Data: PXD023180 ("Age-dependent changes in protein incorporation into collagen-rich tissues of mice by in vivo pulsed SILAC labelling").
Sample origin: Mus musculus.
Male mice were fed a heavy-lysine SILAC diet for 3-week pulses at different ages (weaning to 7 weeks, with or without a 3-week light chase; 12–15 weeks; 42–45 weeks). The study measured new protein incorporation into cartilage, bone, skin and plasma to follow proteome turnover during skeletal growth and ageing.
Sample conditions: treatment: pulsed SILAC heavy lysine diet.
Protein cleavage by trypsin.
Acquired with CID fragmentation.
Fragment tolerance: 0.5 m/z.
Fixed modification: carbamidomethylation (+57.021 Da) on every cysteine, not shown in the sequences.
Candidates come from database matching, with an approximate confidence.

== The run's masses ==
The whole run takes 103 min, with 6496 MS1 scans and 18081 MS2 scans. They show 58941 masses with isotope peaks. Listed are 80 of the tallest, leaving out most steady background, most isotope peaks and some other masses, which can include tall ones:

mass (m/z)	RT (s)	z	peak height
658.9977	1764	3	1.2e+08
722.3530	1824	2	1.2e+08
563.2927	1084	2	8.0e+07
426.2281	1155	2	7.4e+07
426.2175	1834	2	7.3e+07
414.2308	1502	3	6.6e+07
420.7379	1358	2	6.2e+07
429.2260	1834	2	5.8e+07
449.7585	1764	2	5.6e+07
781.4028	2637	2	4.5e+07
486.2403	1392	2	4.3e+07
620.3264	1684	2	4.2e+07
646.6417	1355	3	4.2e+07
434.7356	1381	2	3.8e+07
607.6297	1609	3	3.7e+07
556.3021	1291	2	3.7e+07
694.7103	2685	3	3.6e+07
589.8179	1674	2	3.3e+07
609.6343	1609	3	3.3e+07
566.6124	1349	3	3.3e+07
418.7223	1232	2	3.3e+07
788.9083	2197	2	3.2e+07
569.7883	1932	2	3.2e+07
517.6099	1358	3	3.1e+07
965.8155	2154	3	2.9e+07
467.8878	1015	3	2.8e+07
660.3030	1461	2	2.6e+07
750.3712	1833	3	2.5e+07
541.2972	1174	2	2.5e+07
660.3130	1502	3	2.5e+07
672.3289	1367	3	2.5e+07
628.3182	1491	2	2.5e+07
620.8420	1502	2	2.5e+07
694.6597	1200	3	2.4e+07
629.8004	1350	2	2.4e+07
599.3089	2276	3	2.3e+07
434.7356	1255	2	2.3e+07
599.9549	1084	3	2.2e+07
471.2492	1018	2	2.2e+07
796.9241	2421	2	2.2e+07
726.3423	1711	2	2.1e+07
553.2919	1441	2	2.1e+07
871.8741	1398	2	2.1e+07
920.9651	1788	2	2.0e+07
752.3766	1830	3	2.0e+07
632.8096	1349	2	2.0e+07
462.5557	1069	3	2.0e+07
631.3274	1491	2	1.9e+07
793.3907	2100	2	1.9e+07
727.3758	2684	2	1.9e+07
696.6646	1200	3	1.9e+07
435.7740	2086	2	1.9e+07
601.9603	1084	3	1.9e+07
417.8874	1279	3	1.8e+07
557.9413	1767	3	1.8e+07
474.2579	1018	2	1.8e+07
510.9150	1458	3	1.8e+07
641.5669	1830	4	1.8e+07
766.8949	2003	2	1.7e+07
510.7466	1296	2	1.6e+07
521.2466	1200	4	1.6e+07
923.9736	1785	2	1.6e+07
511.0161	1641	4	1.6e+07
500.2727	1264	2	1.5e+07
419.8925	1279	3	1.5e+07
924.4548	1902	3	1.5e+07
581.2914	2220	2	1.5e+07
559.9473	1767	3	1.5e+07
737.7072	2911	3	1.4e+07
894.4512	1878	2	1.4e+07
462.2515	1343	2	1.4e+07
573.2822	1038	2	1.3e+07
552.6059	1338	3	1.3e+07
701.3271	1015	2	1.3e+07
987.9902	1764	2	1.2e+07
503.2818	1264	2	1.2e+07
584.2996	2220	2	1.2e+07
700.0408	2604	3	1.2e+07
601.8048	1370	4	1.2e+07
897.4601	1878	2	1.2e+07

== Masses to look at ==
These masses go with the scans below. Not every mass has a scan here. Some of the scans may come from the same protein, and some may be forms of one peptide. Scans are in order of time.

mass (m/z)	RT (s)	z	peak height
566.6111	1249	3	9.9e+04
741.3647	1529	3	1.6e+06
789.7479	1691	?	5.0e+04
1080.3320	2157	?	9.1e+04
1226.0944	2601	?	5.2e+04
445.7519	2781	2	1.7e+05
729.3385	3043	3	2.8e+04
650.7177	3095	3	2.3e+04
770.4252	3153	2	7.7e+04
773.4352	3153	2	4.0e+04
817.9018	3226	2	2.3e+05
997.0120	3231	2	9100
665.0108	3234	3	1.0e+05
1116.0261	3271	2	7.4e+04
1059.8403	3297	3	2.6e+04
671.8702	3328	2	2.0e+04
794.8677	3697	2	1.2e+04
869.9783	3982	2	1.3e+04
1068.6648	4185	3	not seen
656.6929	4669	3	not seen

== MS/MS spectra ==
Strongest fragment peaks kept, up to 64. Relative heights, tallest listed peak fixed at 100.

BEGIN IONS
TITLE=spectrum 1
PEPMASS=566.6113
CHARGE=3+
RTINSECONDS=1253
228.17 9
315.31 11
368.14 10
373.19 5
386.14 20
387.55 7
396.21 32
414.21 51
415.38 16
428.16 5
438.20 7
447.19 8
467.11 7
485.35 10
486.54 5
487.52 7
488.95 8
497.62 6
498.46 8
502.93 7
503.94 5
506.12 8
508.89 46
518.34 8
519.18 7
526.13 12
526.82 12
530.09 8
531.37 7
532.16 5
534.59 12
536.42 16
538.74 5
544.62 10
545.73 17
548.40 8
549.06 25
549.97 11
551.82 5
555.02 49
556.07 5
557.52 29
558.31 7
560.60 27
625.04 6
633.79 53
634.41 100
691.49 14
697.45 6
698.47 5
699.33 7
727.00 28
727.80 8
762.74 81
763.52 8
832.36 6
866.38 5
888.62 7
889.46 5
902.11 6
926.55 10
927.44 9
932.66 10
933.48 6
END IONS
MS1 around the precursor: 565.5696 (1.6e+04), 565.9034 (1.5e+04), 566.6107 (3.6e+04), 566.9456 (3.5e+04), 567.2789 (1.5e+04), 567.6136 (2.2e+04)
Candidates, best first: {"GDP(+15.99)GAP(+15.99)GPKGKQGESGAR": "favoured"}
Peak identities: b17(2+) 762.74 | y13-H2O(2+) 633.79 | b5 414.21 | b5-H2O or b9-H2O(2+) 396.21 | b16(2+) 727.00 | prec-H2O(3+) 560.60 | a5 386.14 | b5 iso1 415.38 | y2-H2O 228.17 | y8 832.36 | y4-NH3 373.19 | b10 866.38

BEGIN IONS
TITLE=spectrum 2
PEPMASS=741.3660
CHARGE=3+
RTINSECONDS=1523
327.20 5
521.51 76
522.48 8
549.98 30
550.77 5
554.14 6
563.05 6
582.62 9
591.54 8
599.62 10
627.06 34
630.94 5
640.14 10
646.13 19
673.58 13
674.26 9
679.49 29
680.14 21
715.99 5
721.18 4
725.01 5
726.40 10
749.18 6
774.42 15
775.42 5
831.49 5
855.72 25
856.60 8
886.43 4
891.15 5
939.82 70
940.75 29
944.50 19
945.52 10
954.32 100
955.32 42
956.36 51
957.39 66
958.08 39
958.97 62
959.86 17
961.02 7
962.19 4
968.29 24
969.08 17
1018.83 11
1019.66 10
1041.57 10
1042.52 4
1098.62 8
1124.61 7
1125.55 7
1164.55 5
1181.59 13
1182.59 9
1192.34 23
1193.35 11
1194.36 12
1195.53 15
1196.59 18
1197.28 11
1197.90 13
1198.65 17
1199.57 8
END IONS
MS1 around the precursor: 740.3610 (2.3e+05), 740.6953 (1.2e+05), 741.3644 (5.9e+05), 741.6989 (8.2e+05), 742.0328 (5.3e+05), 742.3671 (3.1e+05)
Candidates, best first: unidentified

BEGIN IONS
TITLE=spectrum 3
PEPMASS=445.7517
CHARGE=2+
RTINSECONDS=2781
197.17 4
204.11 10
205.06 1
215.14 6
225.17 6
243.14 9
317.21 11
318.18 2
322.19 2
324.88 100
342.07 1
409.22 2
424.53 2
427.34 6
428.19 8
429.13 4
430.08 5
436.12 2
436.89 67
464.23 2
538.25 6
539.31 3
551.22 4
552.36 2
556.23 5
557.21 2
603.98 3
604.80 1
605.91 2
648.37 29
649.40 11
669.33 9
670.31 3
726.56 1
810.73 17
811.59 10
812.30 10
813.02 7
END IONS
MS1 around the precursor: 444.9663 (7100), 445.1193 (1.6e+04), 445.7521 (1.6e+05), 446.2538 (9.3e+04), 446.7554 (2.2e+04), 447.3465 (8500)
Candidates, best first: {"ELPSFLGK": "secure"}
Peak identities: y6(2+) 324.88 | prec-H2O(2+) 436.89 | y6 648.37 | y6 iso1 649.40 | y3 317.21 | y2 204.11 | b6-H2O 669.33 | b2 243.14 | b2-H2O 225.17 | b4 427.34 | a2 215.14 | b5-H2O 556.23 | y5 551.22 | b6-H2O iso1 670.31 | b4-H2O 409.22 | b5-H2O iso1 557.21 | b3-H2O 322.19

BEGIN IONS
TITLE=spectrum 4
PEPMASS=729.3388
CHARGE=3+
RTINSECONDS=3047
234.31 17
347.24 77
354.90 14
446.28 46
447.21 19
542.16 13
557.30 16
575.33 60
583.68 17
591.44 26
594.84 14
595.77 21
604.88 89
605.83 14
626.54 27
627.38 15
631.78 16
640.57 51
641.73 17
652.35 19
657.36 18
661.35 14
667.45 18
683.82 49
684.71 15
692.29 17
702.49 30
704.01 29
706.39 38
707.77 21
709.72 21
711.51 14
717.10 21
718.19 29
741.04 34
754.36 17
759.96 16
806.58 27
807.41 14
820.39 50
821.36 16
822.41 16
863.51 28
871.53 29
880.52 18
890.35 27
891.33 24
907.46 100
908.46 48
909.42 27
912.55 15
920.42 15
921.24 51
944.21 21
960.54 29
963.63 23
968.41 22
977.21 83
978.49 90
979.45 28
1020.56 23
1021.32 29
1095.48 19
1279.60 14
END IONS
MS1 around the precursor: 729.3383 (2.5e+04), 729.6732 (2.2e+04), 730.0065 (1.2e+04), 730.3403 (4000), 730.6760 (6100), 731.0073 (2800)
Candidates, best first: {"SEM(+15.99)KMEIDDLASNMEVISK": "favoured", "SEMKM(+15.99)EIDDLASNMEVISK": "outside chance"}
Peak identities, assuming the first: y8 907.46 | y9 978.49 | b10(2+) 604.88 | b17(2+) 977.21 | y3 347.24 | y5 575.33 | b11(2+) 640.57 | y7 820.39 | b12(2+) 683.82 | y8 iso1 908.46 | y4 446.28 | y6 706.39 | b13(2+) 741.04 | y13(2+) 718.19 | y9 iso1 979.45 | b14(2+) 806.58 | b18(2+) 1020.56 | y4 iso1 447.21 | b9 1095.48 | y7 iso1 821.36 | y5-H2O 557.30 | b16(2+) 920.42 | y11-H2O(2+) 594.84 | y12(2+) 661.35 | b11 1279.60

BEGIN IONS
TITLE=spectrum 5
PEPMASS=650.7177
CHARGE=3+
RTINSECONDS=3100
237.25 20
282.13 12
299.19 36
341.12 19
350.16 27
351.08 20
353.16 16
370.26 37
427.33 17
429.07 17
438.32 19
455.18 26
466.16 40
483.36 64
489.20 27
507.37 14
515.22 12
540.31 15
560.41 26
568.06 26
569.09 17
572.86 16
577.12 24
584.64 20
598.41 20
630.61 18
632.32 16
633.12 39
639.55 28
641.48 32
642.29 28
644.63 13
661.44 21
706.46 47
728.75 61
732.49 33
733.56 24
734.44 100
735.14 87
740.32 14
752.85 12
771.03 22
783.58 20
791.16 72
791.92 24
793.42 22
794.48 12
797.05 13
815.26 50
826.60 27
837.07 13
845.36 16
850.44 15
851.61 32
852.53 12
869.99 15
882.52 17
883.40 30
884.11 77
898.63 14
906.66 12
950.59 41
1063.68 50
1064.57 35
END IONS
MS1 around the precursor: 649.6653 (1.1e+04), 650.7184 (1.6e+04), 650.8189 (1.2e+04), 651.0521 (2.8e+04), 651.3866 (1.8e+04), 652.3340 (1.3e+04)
Candidates, best first: {"ALNALGQDVERPLILTVK": "secure"}
Peak identities: y13(2+) 734.44 | y14(2+) 791.16 | b5 483.36 | b12(2+) 633.12 | b4 370.26 | b3 299.19 | y15(2+) 826.60 | y7 783.58 | y10(2+) or b11(2+) 584.64 | b9 882.52 | b4-NH3 353.16 | b6 540.31 | b3-NH3 282.13

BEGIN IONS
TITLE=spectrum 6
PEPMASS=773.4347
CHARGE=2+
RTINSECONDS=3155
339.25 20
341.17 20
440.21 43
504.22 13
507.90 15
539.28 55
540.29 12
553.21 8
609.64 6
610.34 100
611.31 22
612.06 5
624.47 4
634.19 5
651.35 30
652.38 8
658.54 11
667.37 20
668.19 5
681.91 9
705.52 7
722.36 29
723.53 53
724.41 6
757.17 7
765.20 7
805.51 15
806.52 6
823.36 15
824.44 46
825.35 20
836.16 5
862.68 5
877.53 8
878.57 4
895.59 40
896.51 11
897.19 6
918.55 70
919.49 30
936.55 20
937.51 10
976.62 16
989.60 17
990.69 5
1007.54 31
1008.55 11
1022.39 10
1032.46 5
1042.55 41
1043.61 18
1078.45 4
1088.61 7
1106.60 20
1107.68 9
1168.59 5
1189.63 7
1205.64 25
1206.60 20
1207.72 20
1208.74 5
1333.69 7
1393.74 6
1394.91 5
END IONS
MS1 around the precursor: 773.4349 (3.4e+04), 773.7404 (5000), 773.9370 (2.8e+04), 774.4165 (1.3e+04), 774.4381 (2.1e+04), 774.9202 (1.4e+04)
Candidates, best first: {"VIQYFATIAVTGEK(+6.02)": "secure"}
Peak identities: y6 610.34 | b8-H2O 918.55 | y5 539.28 | y7 723.53 | y8 824.44 | y4 440.21 | y10 1042.55 | y9 895.59 | b9 1007.54 | b5 651.35 | b6 722.36 | y11 1205.64 | y6 iso1 611.31 | b10 1106.60 | b3 341.17 | y8 iso1 825.35 | y3 339.25 | b8 936.55 | b11 1207.72 | y12(2+) 667.37 | y11 iso1 1206.60 | y10 iso1 1043.61 | b9-H2O 989.60 | b7 823.36 | b4 504.22 | y5 iso1 540.29 | y9 iso1 896.51 | y12-H2O(2+) 658.54 | b9 iso1 1008.55 | b8 iso1 937.51 | b10 iso1 1107.68 | b5 iso1 652.38 | y9-H2O 877.53 | b10-H2O 1088.61 | b11-H2O 1189.63 | y12 1333.69 | y7 iso1 724.41 | b13 1393.74 | b13 iso1 1394.91 | b11 iso1 1208.74 | b9-H2O iso1 990.69 | b5-NH3 634.19

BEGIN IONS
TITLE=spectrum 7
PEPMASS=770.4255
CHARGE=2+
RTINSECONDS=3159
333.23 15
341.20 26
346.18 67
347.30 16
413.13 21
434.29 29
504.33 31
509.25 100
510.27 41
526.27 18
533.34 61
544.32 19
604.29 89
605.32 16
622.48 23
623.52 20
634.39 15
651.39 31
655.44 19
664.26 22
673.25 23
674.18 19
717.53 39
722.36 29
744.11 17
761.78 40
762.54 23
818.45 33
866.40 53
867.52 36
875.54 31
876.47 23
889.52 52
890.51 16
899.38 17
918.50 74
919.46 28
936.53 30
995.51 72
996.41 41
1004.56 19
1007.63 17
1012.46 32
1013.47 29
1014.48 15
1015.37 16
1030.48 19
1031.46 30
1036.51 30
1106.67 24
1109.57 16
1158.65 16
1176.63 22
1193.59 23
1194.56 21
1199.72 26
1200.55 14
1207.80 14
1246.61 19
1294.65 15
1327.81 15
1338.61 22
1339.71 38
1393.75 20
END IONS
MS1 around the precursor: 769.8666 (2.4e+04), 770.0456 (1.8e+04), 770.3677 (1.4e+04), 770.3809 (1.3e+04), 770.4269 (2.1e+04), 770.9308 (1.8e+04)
Compared with scan 6, the neutral mass is about 6.02 Da lighter. Recurring here: that scan's b4, b5, b6, b8, b9, b10, b11 and b13. Shifted by that mass: that scan's y3 to 333.23, y4 to 434.29, y5 to 533.34, y6 to 604.29, y7 to 717.53.
Candidates, best first: {"VIQYFATIAVTGEK": "secure"}
Peak identities: y6 604.29 | b8-H2O 918.50 | y5 533.34 | y9 889.52 | prec-H2O(2+) 761.78 | y7 717.53 | y8 818.45 | b4 504.33 | b5 651.39 | y10 1036.51 | b8 936.53 | y4 434.29 | b6 722.36 | b8-H2O iso1 919.46 | y11 1199.72 | b3 341.20 | b10 1106.67 | b13 1393.75 | b12-H2O 1246.61 | b9 1007.63 | y6 iso1 605.32 | y9 iso1 890.51 | b5-NH3 634.39 | y12 1327.81 | y3 333.23 | b11 1207.80 | y11 iso1 1200.55

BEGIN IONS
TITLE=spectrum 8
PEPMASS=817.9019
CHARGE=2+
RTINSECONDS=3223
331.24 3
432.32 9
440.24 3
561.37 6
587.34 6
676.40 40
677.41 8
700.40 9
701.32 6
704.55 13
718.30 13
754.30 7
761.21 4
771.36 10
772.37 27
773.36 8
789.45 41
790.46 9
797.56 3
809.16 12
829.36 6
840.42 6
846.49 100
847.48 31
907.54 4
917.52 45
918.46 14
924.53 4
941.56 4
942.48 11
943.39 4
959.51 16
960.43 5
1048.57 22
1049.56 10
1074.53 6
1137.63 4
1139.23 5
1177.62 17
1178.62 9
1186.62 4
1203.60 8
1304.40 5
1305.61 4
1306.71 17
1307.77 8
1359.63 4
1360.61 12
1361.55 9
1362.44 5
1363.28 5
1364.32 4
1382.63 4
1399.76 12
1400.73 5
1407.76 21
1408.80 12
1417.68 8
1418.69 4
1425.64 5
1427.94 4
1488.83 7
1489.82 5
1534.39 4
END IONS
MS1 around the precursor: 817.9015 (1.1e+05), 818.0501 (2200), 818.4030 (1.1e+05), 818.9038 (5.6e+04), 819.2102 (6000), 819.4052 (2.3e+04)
Candidates, best first: {"NLTEEMAGLDETIAK": "secure"}
Peak identities: y8 846.49 | y9 917.52 | y7 789.45 | y6 676.40 | y8 iso1 847.48 | b7-NH3 772.37 | y10 1048.57 | y13 1407.76 | y12 1306.71 | y11 1177.62 | b9 959.51 | y9 iso1 918.46 | y13(2+) 704.55 | b6 718.30 | prec-H2O(2+) 809.16 | y13 iso1 1408.80 | b13-H2O 1399.76 | b9-NH3 942.48 | y10 iso1 1049.56 | b7-H2O 771.36 | b6-H2O 700.40 | y11 iso1 1178.62 | y4 432.32 | y7 iso1 790.46 | b13 1417.68 | b11 1203.60 | y12 iso1 1307.77 | b7-NH3 iso1 773.36 | y6 iso1 677.41 | b14 1488.83 | b5 587.34 | y5 561.37 | b8-NH3 829.36 | b10 1074.53 | b14 iso1 1489.82 | b9 iso1 960.43 | b9-H2O 941.56 | b9-NH3 iso1 943.39 | b13 iso1 1418.69 | b11-NH3 1186.62 | b4-H2O 440.24 | y3 331.24

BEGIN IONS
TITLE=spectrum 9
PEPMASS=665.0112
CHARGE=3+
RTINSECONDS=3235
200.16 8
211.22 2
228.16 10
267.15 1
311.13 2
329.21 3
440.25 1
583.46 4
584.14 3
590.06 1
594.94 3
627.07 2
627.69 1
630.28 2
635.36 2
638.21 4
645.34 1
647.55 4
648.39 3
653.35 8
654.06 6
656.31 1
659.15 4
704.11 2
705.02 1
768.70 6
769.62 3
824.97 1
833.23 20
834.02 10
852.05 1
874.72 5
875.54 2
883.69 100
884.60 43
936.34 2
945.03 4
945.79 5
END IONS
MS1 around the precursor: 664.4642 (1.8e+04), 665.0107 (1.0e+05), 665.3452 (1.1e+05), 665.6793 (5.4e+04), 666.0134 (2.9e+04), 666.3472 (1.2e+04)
Candidates, best first: {"NLTEEM(+15.99)AGLDETIAKLTK": "probable"}
Peak identities: y16(2+) 883.69 | y15(2+) 833.23 | b2 228.16 | a2 200.16 | y14(2+) 768.70 | prec-H2O(3+) 659.15 | y11(2+) 594.94 | b3 329.21

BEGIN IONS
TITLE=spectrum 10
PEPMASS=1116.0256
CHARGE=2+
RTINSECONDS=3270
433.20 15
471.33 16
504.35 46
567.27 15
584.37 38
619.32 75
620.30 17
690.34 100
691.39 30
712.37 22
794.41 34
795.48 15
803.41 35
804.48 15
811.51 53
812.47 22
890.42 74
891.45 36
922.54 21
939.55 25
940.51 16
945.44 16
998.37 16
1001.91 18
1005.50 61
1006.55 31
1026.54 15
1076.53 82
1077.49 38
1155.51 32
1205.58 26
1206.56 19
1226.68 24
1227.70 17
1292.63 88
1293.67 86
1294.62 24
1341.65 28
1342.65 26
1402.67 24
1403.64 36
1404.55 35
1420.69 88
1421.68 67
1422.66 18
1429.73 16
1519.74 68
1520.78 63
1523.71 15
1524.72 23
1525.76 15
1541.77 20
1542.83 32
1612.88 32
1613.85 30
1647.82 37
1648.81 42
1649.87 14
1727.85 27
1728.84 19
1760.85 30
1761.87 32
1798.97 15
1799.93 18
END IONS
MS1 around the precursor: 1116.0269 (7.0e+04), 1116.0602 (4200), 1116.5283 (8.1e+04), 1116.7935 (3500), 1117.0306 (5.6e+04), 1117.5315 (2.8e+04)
Candidates, best first: {"NDLQLQVQSEADSLADAEER": "secure"}
Peak identities: y6 690.34 | y12 1292.63 | y13 1420.69 | y12 iso1 1293.67 | y10 1076.53 | y5 619.32 | y8 890.42 | y14 1519.74 | y13 iso1 1421.68 | y14 iso1 1520.78 | y9 1005.50 | b7 811.51 | y4 504.35 | y15 iso1 1648.81 | y10 iso1 1077.49 | b5 584.37 | y15 1647.82 | y8 iso1 891.45 | y7 803.41 | b7-NH3 794.41 | b15 1612.88 | y16 iso1 1761.87 | b10 1155.51 | y9 iso1 1006.55 | y16 1760.85 | b15 iso1 1613.85 | y6 iso1 691.39 | b12 1341.65 | b16 1727.85 | y11 1205.58 | b12 iso1 1342.65 | b8 939.55 | b11 1226.68 | y13-H2O 1402.67 | b14-NH3 1524.72 | b6 712.37 | b7 iso1 812.47 | b8-NH3 922.54 | b14 1541.77 | y11 iso1 1206.56 | b16 iso1 1728.84 | b17 iso1 1799.93 | b11 iso1 1227.70 | y5 iso1 620.30 | b8 iso1 940.51 | b4 471.33 | y3 433.20 | b5-NH3 567.27 | b17 1798.97 | b9 1026.54 | b14-H2O 1523.71 | y7 iso1 804.48 | b14-NH3 iso1 1525.76 | b7-NH3 iso1 795.48

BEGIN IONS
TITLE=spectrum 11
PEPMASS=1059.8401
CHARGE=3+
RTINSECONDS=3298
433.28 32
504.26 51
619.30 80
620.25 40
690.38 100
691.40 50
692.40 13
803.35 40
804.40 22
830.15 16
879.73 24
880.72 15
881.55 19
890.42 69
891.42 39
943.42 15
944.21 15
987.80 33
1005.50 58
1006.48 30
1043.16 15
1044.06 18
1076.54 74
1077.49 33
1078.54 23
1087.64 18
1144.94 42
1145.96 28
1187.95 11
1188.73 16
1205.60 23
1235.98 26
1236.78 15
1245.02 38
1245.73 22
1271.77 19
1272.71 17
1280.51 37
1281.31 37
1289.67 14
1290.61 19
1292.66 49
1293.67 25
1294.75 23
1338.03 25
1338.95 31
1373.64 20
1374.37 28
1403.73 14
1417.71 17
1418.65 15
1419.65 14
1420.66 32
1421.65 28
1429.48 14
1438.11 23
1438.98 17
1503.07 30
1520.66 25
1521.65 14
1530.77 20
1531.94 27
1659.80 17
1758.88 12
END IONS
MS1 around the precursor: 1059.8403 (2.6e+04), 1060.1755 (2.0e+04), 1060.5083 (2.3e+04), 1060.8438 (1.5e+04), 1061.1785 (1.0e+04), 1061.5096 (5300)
Compared with scan 10, this peptide measures about 946.46 Da heavier. Shared peaks include scan 10's y5, y7, y8, y9, y10, y11, y12 and y13. Shifted by that mass: that scan's b4 to 1417.71 (b12 here), b5 to 1530.77 (b13 here).
Candidates, best first: {"MVALM(+15.99)QEKNDLQLQVQSEADSLADAEER": "uncertain", "M(+15.99)VALMQEKNDLQLQVQSEADSLADAEER": "uncertain"}
Peak identities, assuming the first: y6 or b6 690.38 | y5 619.30 | y10 1076.54 | y8 890.42 | y9 1005.50 | y4 504.26 | y12 1292.66 | b20(2+) 1144.94 | y7 803.35 | y5 iso1 620.25 | y8 iso1 891.42 | y22(2+) or b22(2+) 1245.02 | b23(2+) 1280.51 | y10 iso1 1077.49 | y3 433.28 | y13 1420.66 | y9 iso1 1006.48 | y13 iso1 1421.65 | y12 iso1 1293.67 | b24(2+) 1338.03 | b15(2+) 879.73 | y11 1205.60 | y7 iso1 804.40 | b13 1530.77 | b12 1417.71 | b14(2+) or y22(3+) 830.15 | b12 iso1 1418.65 | b16(2+) 943.42 | y13-NH3 1403.73 | b11 1289.67 | b21(2+) 1187.95

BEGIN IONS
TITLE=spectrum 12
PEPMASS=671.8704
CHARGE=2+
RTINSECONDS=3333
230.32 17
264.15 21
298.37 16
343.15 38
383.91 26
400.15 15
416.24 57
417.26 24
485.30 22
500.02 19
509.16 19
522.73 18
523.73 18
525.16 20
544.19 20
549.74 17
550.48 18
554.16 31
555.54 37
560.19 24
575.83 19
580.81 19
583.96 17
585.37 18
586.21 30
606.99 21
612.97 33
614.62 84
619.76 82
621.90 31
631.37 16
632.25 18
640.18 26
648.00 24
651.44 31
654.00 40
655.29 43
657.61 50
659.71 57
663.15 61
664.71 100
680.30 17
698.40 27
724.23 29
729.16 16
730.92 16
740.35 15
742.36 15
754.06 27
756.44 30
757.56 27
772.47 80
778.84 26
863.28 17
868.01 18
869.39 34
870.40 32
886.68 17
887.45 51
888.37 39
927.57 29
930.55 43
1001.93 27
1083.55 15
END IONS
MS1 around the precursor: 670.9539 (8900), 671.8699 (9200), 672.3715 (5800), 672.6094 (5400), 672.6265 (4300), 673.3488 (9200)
Candidates, best first: {"DNLIDDLQRLK": "secure"}
Peak identities: y10(2+) 614.62 | y6 772.47 | prec-H2O(2+) 663.15 | y3 416.24 | y7 887.45 | y5 657.61 | b3 343.15 | b8 927.57 | y4 544.19 | b2 230.32 | b9 1083.55

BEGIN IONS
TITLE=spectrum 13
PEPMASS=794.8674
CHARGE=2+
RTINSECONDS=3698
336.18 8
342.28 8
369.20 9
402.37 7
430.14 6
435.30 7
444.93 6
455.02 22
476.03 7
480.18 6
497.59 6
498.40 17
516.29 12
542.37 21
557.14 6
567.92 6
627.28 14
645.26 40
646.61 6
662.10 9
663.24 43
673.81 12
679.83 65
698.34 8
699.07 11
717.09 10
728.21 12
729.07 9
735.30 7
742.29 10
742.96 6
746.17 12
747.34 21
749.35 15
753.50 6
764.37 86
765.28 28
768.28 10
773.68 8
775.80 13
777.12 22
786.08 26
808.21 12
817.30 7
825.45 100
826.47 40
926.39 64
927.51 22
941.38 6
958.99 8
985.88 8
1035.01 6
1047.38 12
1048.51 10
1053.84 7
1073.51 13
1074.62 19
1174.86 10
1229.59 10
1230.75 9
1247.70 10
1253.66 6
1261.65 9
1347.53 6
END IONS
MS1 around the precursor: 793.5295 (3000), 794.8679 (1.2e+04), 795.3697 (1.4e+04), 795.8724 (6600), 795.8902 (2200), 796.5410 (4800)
Candidates, best first: {"DDPSTFTPWSIHVS": "secure"}
Peak identities: y7 825.45 | b7 764.37 | y12(2+) 679.83 | y8 926.39 | b6 663.24 | b6-H2O 645.26 | y7 iso1 826.47 | b7 iso1 765.28 | prec-H2O(2+) 786.08 | y4 or y8-H2O(2+) 455.02 | y8 iso1 927.51 | y5 542.37 | y9 1073.51 | b5 516.29 | b9 1047.38 | b7-H2O 746.17 | y6 728.21 | b11 1247.70 | b13(2+) 742.29 | b11-H2O 1229.59 | b9 iso1 1048.51 | b11-H2O iso1 1230.75 | y11 1261.65 | y3 342.28

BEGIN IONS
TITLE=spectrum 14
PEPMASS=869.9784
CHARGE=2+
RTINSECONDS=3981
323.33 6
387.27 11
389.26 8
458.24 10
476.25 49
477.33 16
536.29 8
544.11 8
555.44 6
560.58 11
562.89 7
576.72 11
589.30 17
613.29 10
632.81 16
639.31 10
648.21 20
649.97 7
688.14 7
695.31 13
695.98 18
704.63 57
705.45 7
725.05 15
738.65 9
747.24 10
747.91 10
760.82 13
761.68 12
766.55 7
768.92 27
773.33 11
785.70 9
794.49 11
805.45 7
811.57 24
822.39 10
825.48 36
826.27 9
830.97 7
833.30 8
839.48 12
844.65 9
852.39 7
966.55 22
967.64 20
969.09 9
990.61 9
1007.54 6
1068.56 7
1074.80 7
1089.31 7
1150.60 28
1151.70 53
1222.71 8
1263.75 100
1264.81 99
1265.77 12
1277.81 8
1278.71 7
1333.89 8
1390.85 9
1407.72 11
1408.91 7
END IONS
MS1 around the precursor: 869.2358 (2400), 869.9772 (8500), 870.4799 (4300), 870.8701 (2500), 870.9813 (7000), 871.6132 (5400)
Candidates, best first: {"FGAQLAHIQALISGIEA": "secure"}
Peak identities: b12 1263.75 | b12 iso1 1264.81 | b14(2+) 704.63 | y11 1151.70 | y5 476.25 | b16(2+) 825.48 | b11 1150.60 | b9 966.55 | y6 589.30 | y5 iso1 477.33 | b4-NH3 387.27 | y8 773.33 | b14 1407.72 | y5-H2O 458.24 | b14-NH3 1390.85 | y4 389.26 | y12 1222.71 | b14 iso1 1408.91

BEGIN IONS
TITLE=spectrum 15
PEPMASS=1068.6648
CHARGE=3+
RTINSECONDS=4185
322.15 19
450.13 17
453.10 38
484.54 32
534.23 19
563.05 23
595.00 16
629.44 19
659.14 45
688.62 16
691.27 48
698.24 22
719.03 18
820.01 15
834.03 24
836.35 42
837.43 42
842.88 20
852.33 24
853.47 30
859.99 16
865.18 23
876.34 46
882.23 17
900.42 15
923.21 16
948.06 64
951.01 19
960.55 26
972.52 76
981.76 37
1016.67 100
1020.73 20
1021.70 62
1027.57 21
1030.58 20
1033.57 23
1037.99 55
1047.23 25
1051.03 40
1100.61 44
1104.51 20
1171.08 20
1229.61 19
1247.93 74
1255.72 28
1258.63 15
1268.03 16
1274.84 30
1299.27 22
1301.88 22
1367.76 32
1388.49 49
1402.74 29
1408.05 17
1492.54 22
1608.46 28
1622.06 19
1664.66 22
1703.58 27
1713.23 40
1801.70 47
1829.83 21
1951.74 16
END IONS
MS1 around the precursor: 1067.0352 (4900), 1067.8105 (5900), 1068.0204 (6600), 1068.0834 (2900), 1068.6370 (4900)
Candidates, best first: not identified

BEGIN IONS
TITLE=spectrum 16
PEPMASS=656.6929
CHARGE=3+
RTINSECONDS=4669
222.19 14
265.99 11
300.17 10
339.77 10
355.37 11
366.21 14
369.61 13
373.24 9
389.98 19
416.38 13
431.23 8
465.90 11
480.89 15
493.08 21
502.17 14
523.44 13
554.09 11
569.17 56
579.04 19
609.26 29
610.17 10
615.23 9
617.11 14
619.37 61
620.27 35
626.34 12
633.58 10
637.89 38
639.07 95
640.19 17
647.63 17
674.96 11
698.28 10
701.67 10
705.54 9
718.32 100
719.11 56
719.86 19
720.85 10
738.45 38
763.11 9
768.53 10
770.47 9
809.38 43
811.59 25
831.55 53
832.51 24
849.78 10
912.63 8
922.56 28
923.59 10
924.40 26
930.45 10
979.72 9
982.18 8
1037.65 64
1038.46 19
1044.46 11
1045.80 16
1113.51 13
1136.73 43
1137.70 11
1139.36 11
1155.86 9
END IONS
Candidates, best first: {"(+43.01)-ARPLEEALDVIVSTFHK": "favoured"}
Peak identities: y6 718.32 | y5 619.37 | b10(2+) 569.17 | y7 831.55 | y7 iso1 832.51 | y9 1045.80 | b11-H2O(2+) 617.11 | y7(2+) 416.38 | y9(2+) 523.44 | b11(2+) 626.34 | y8(2+) 465.90 | y8 930.45 | y15(2+) 849.78 | y3 431.23

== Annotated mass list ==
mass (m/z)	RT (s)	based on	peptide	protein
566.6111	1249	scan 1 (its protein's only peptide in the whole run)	GDP(+15.99)GAP(+15.99)GPKGKQGESGAR (uncertain)	Col25a1, if the peptide is right (rests on one peptide)
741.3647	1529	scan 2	unknown	-
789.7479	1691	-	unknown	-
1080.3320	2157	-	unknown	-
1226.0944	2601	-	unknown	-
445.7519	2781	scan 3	ELPSFLGK	S100a4
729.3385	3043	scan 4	SEM(+15.99)KMEIDDLASNMEVISK (site uncertain)	Myh1
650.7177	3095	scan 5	ALNALGQDVERPLILTVK	Dsg3
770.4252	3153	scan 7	VIQYFATIAVTGEK	Myh1
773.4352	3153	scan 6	VIQYFATIAVTGEK(+6.02)	Myh1
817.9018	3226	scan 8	NLTEEMAGLDETIAK	Myh1 (or a close relative)
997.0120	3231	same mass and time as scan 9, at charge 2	NLTEEM(+15.99)AGLDETIAKLTK	Myh1 (or a close relative)
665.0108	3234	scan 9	NLTEEM(+15.99)AGLDETIAKLTK	Myh1 (or a close relative)
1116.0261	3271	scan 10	NDLQLQVQSEADSLADAEER	Myh1 (or a close relative)
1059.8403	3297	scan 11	MVALM(+15.99)QEKNDLQLQVQSEADSLADAEER (site uncertain)	Myh1
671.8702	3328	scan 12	DNLIDDLQRLK	Des
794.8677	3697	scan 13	DDPSTFTPWSIHVS	Aox4
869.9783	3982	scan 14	FGAQLAHIQALISGIEA	-
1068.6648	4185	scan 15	unknown	-
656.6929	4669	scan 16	(+43.01)-ARPLEEALDVIVSTFHK (uncertain)	S100a4, if the peptide is right

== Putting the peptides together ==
- Scans 4, 6, 7, 8, 9, 10 and 11: 6 peptides of Myosin-1 (Myh1, Q5SX40). These scans cover residues 192-205, 884-911, 984-1001 and 1229-1247 of its 1942 residues. 3 of the peptides could also come from a close relative.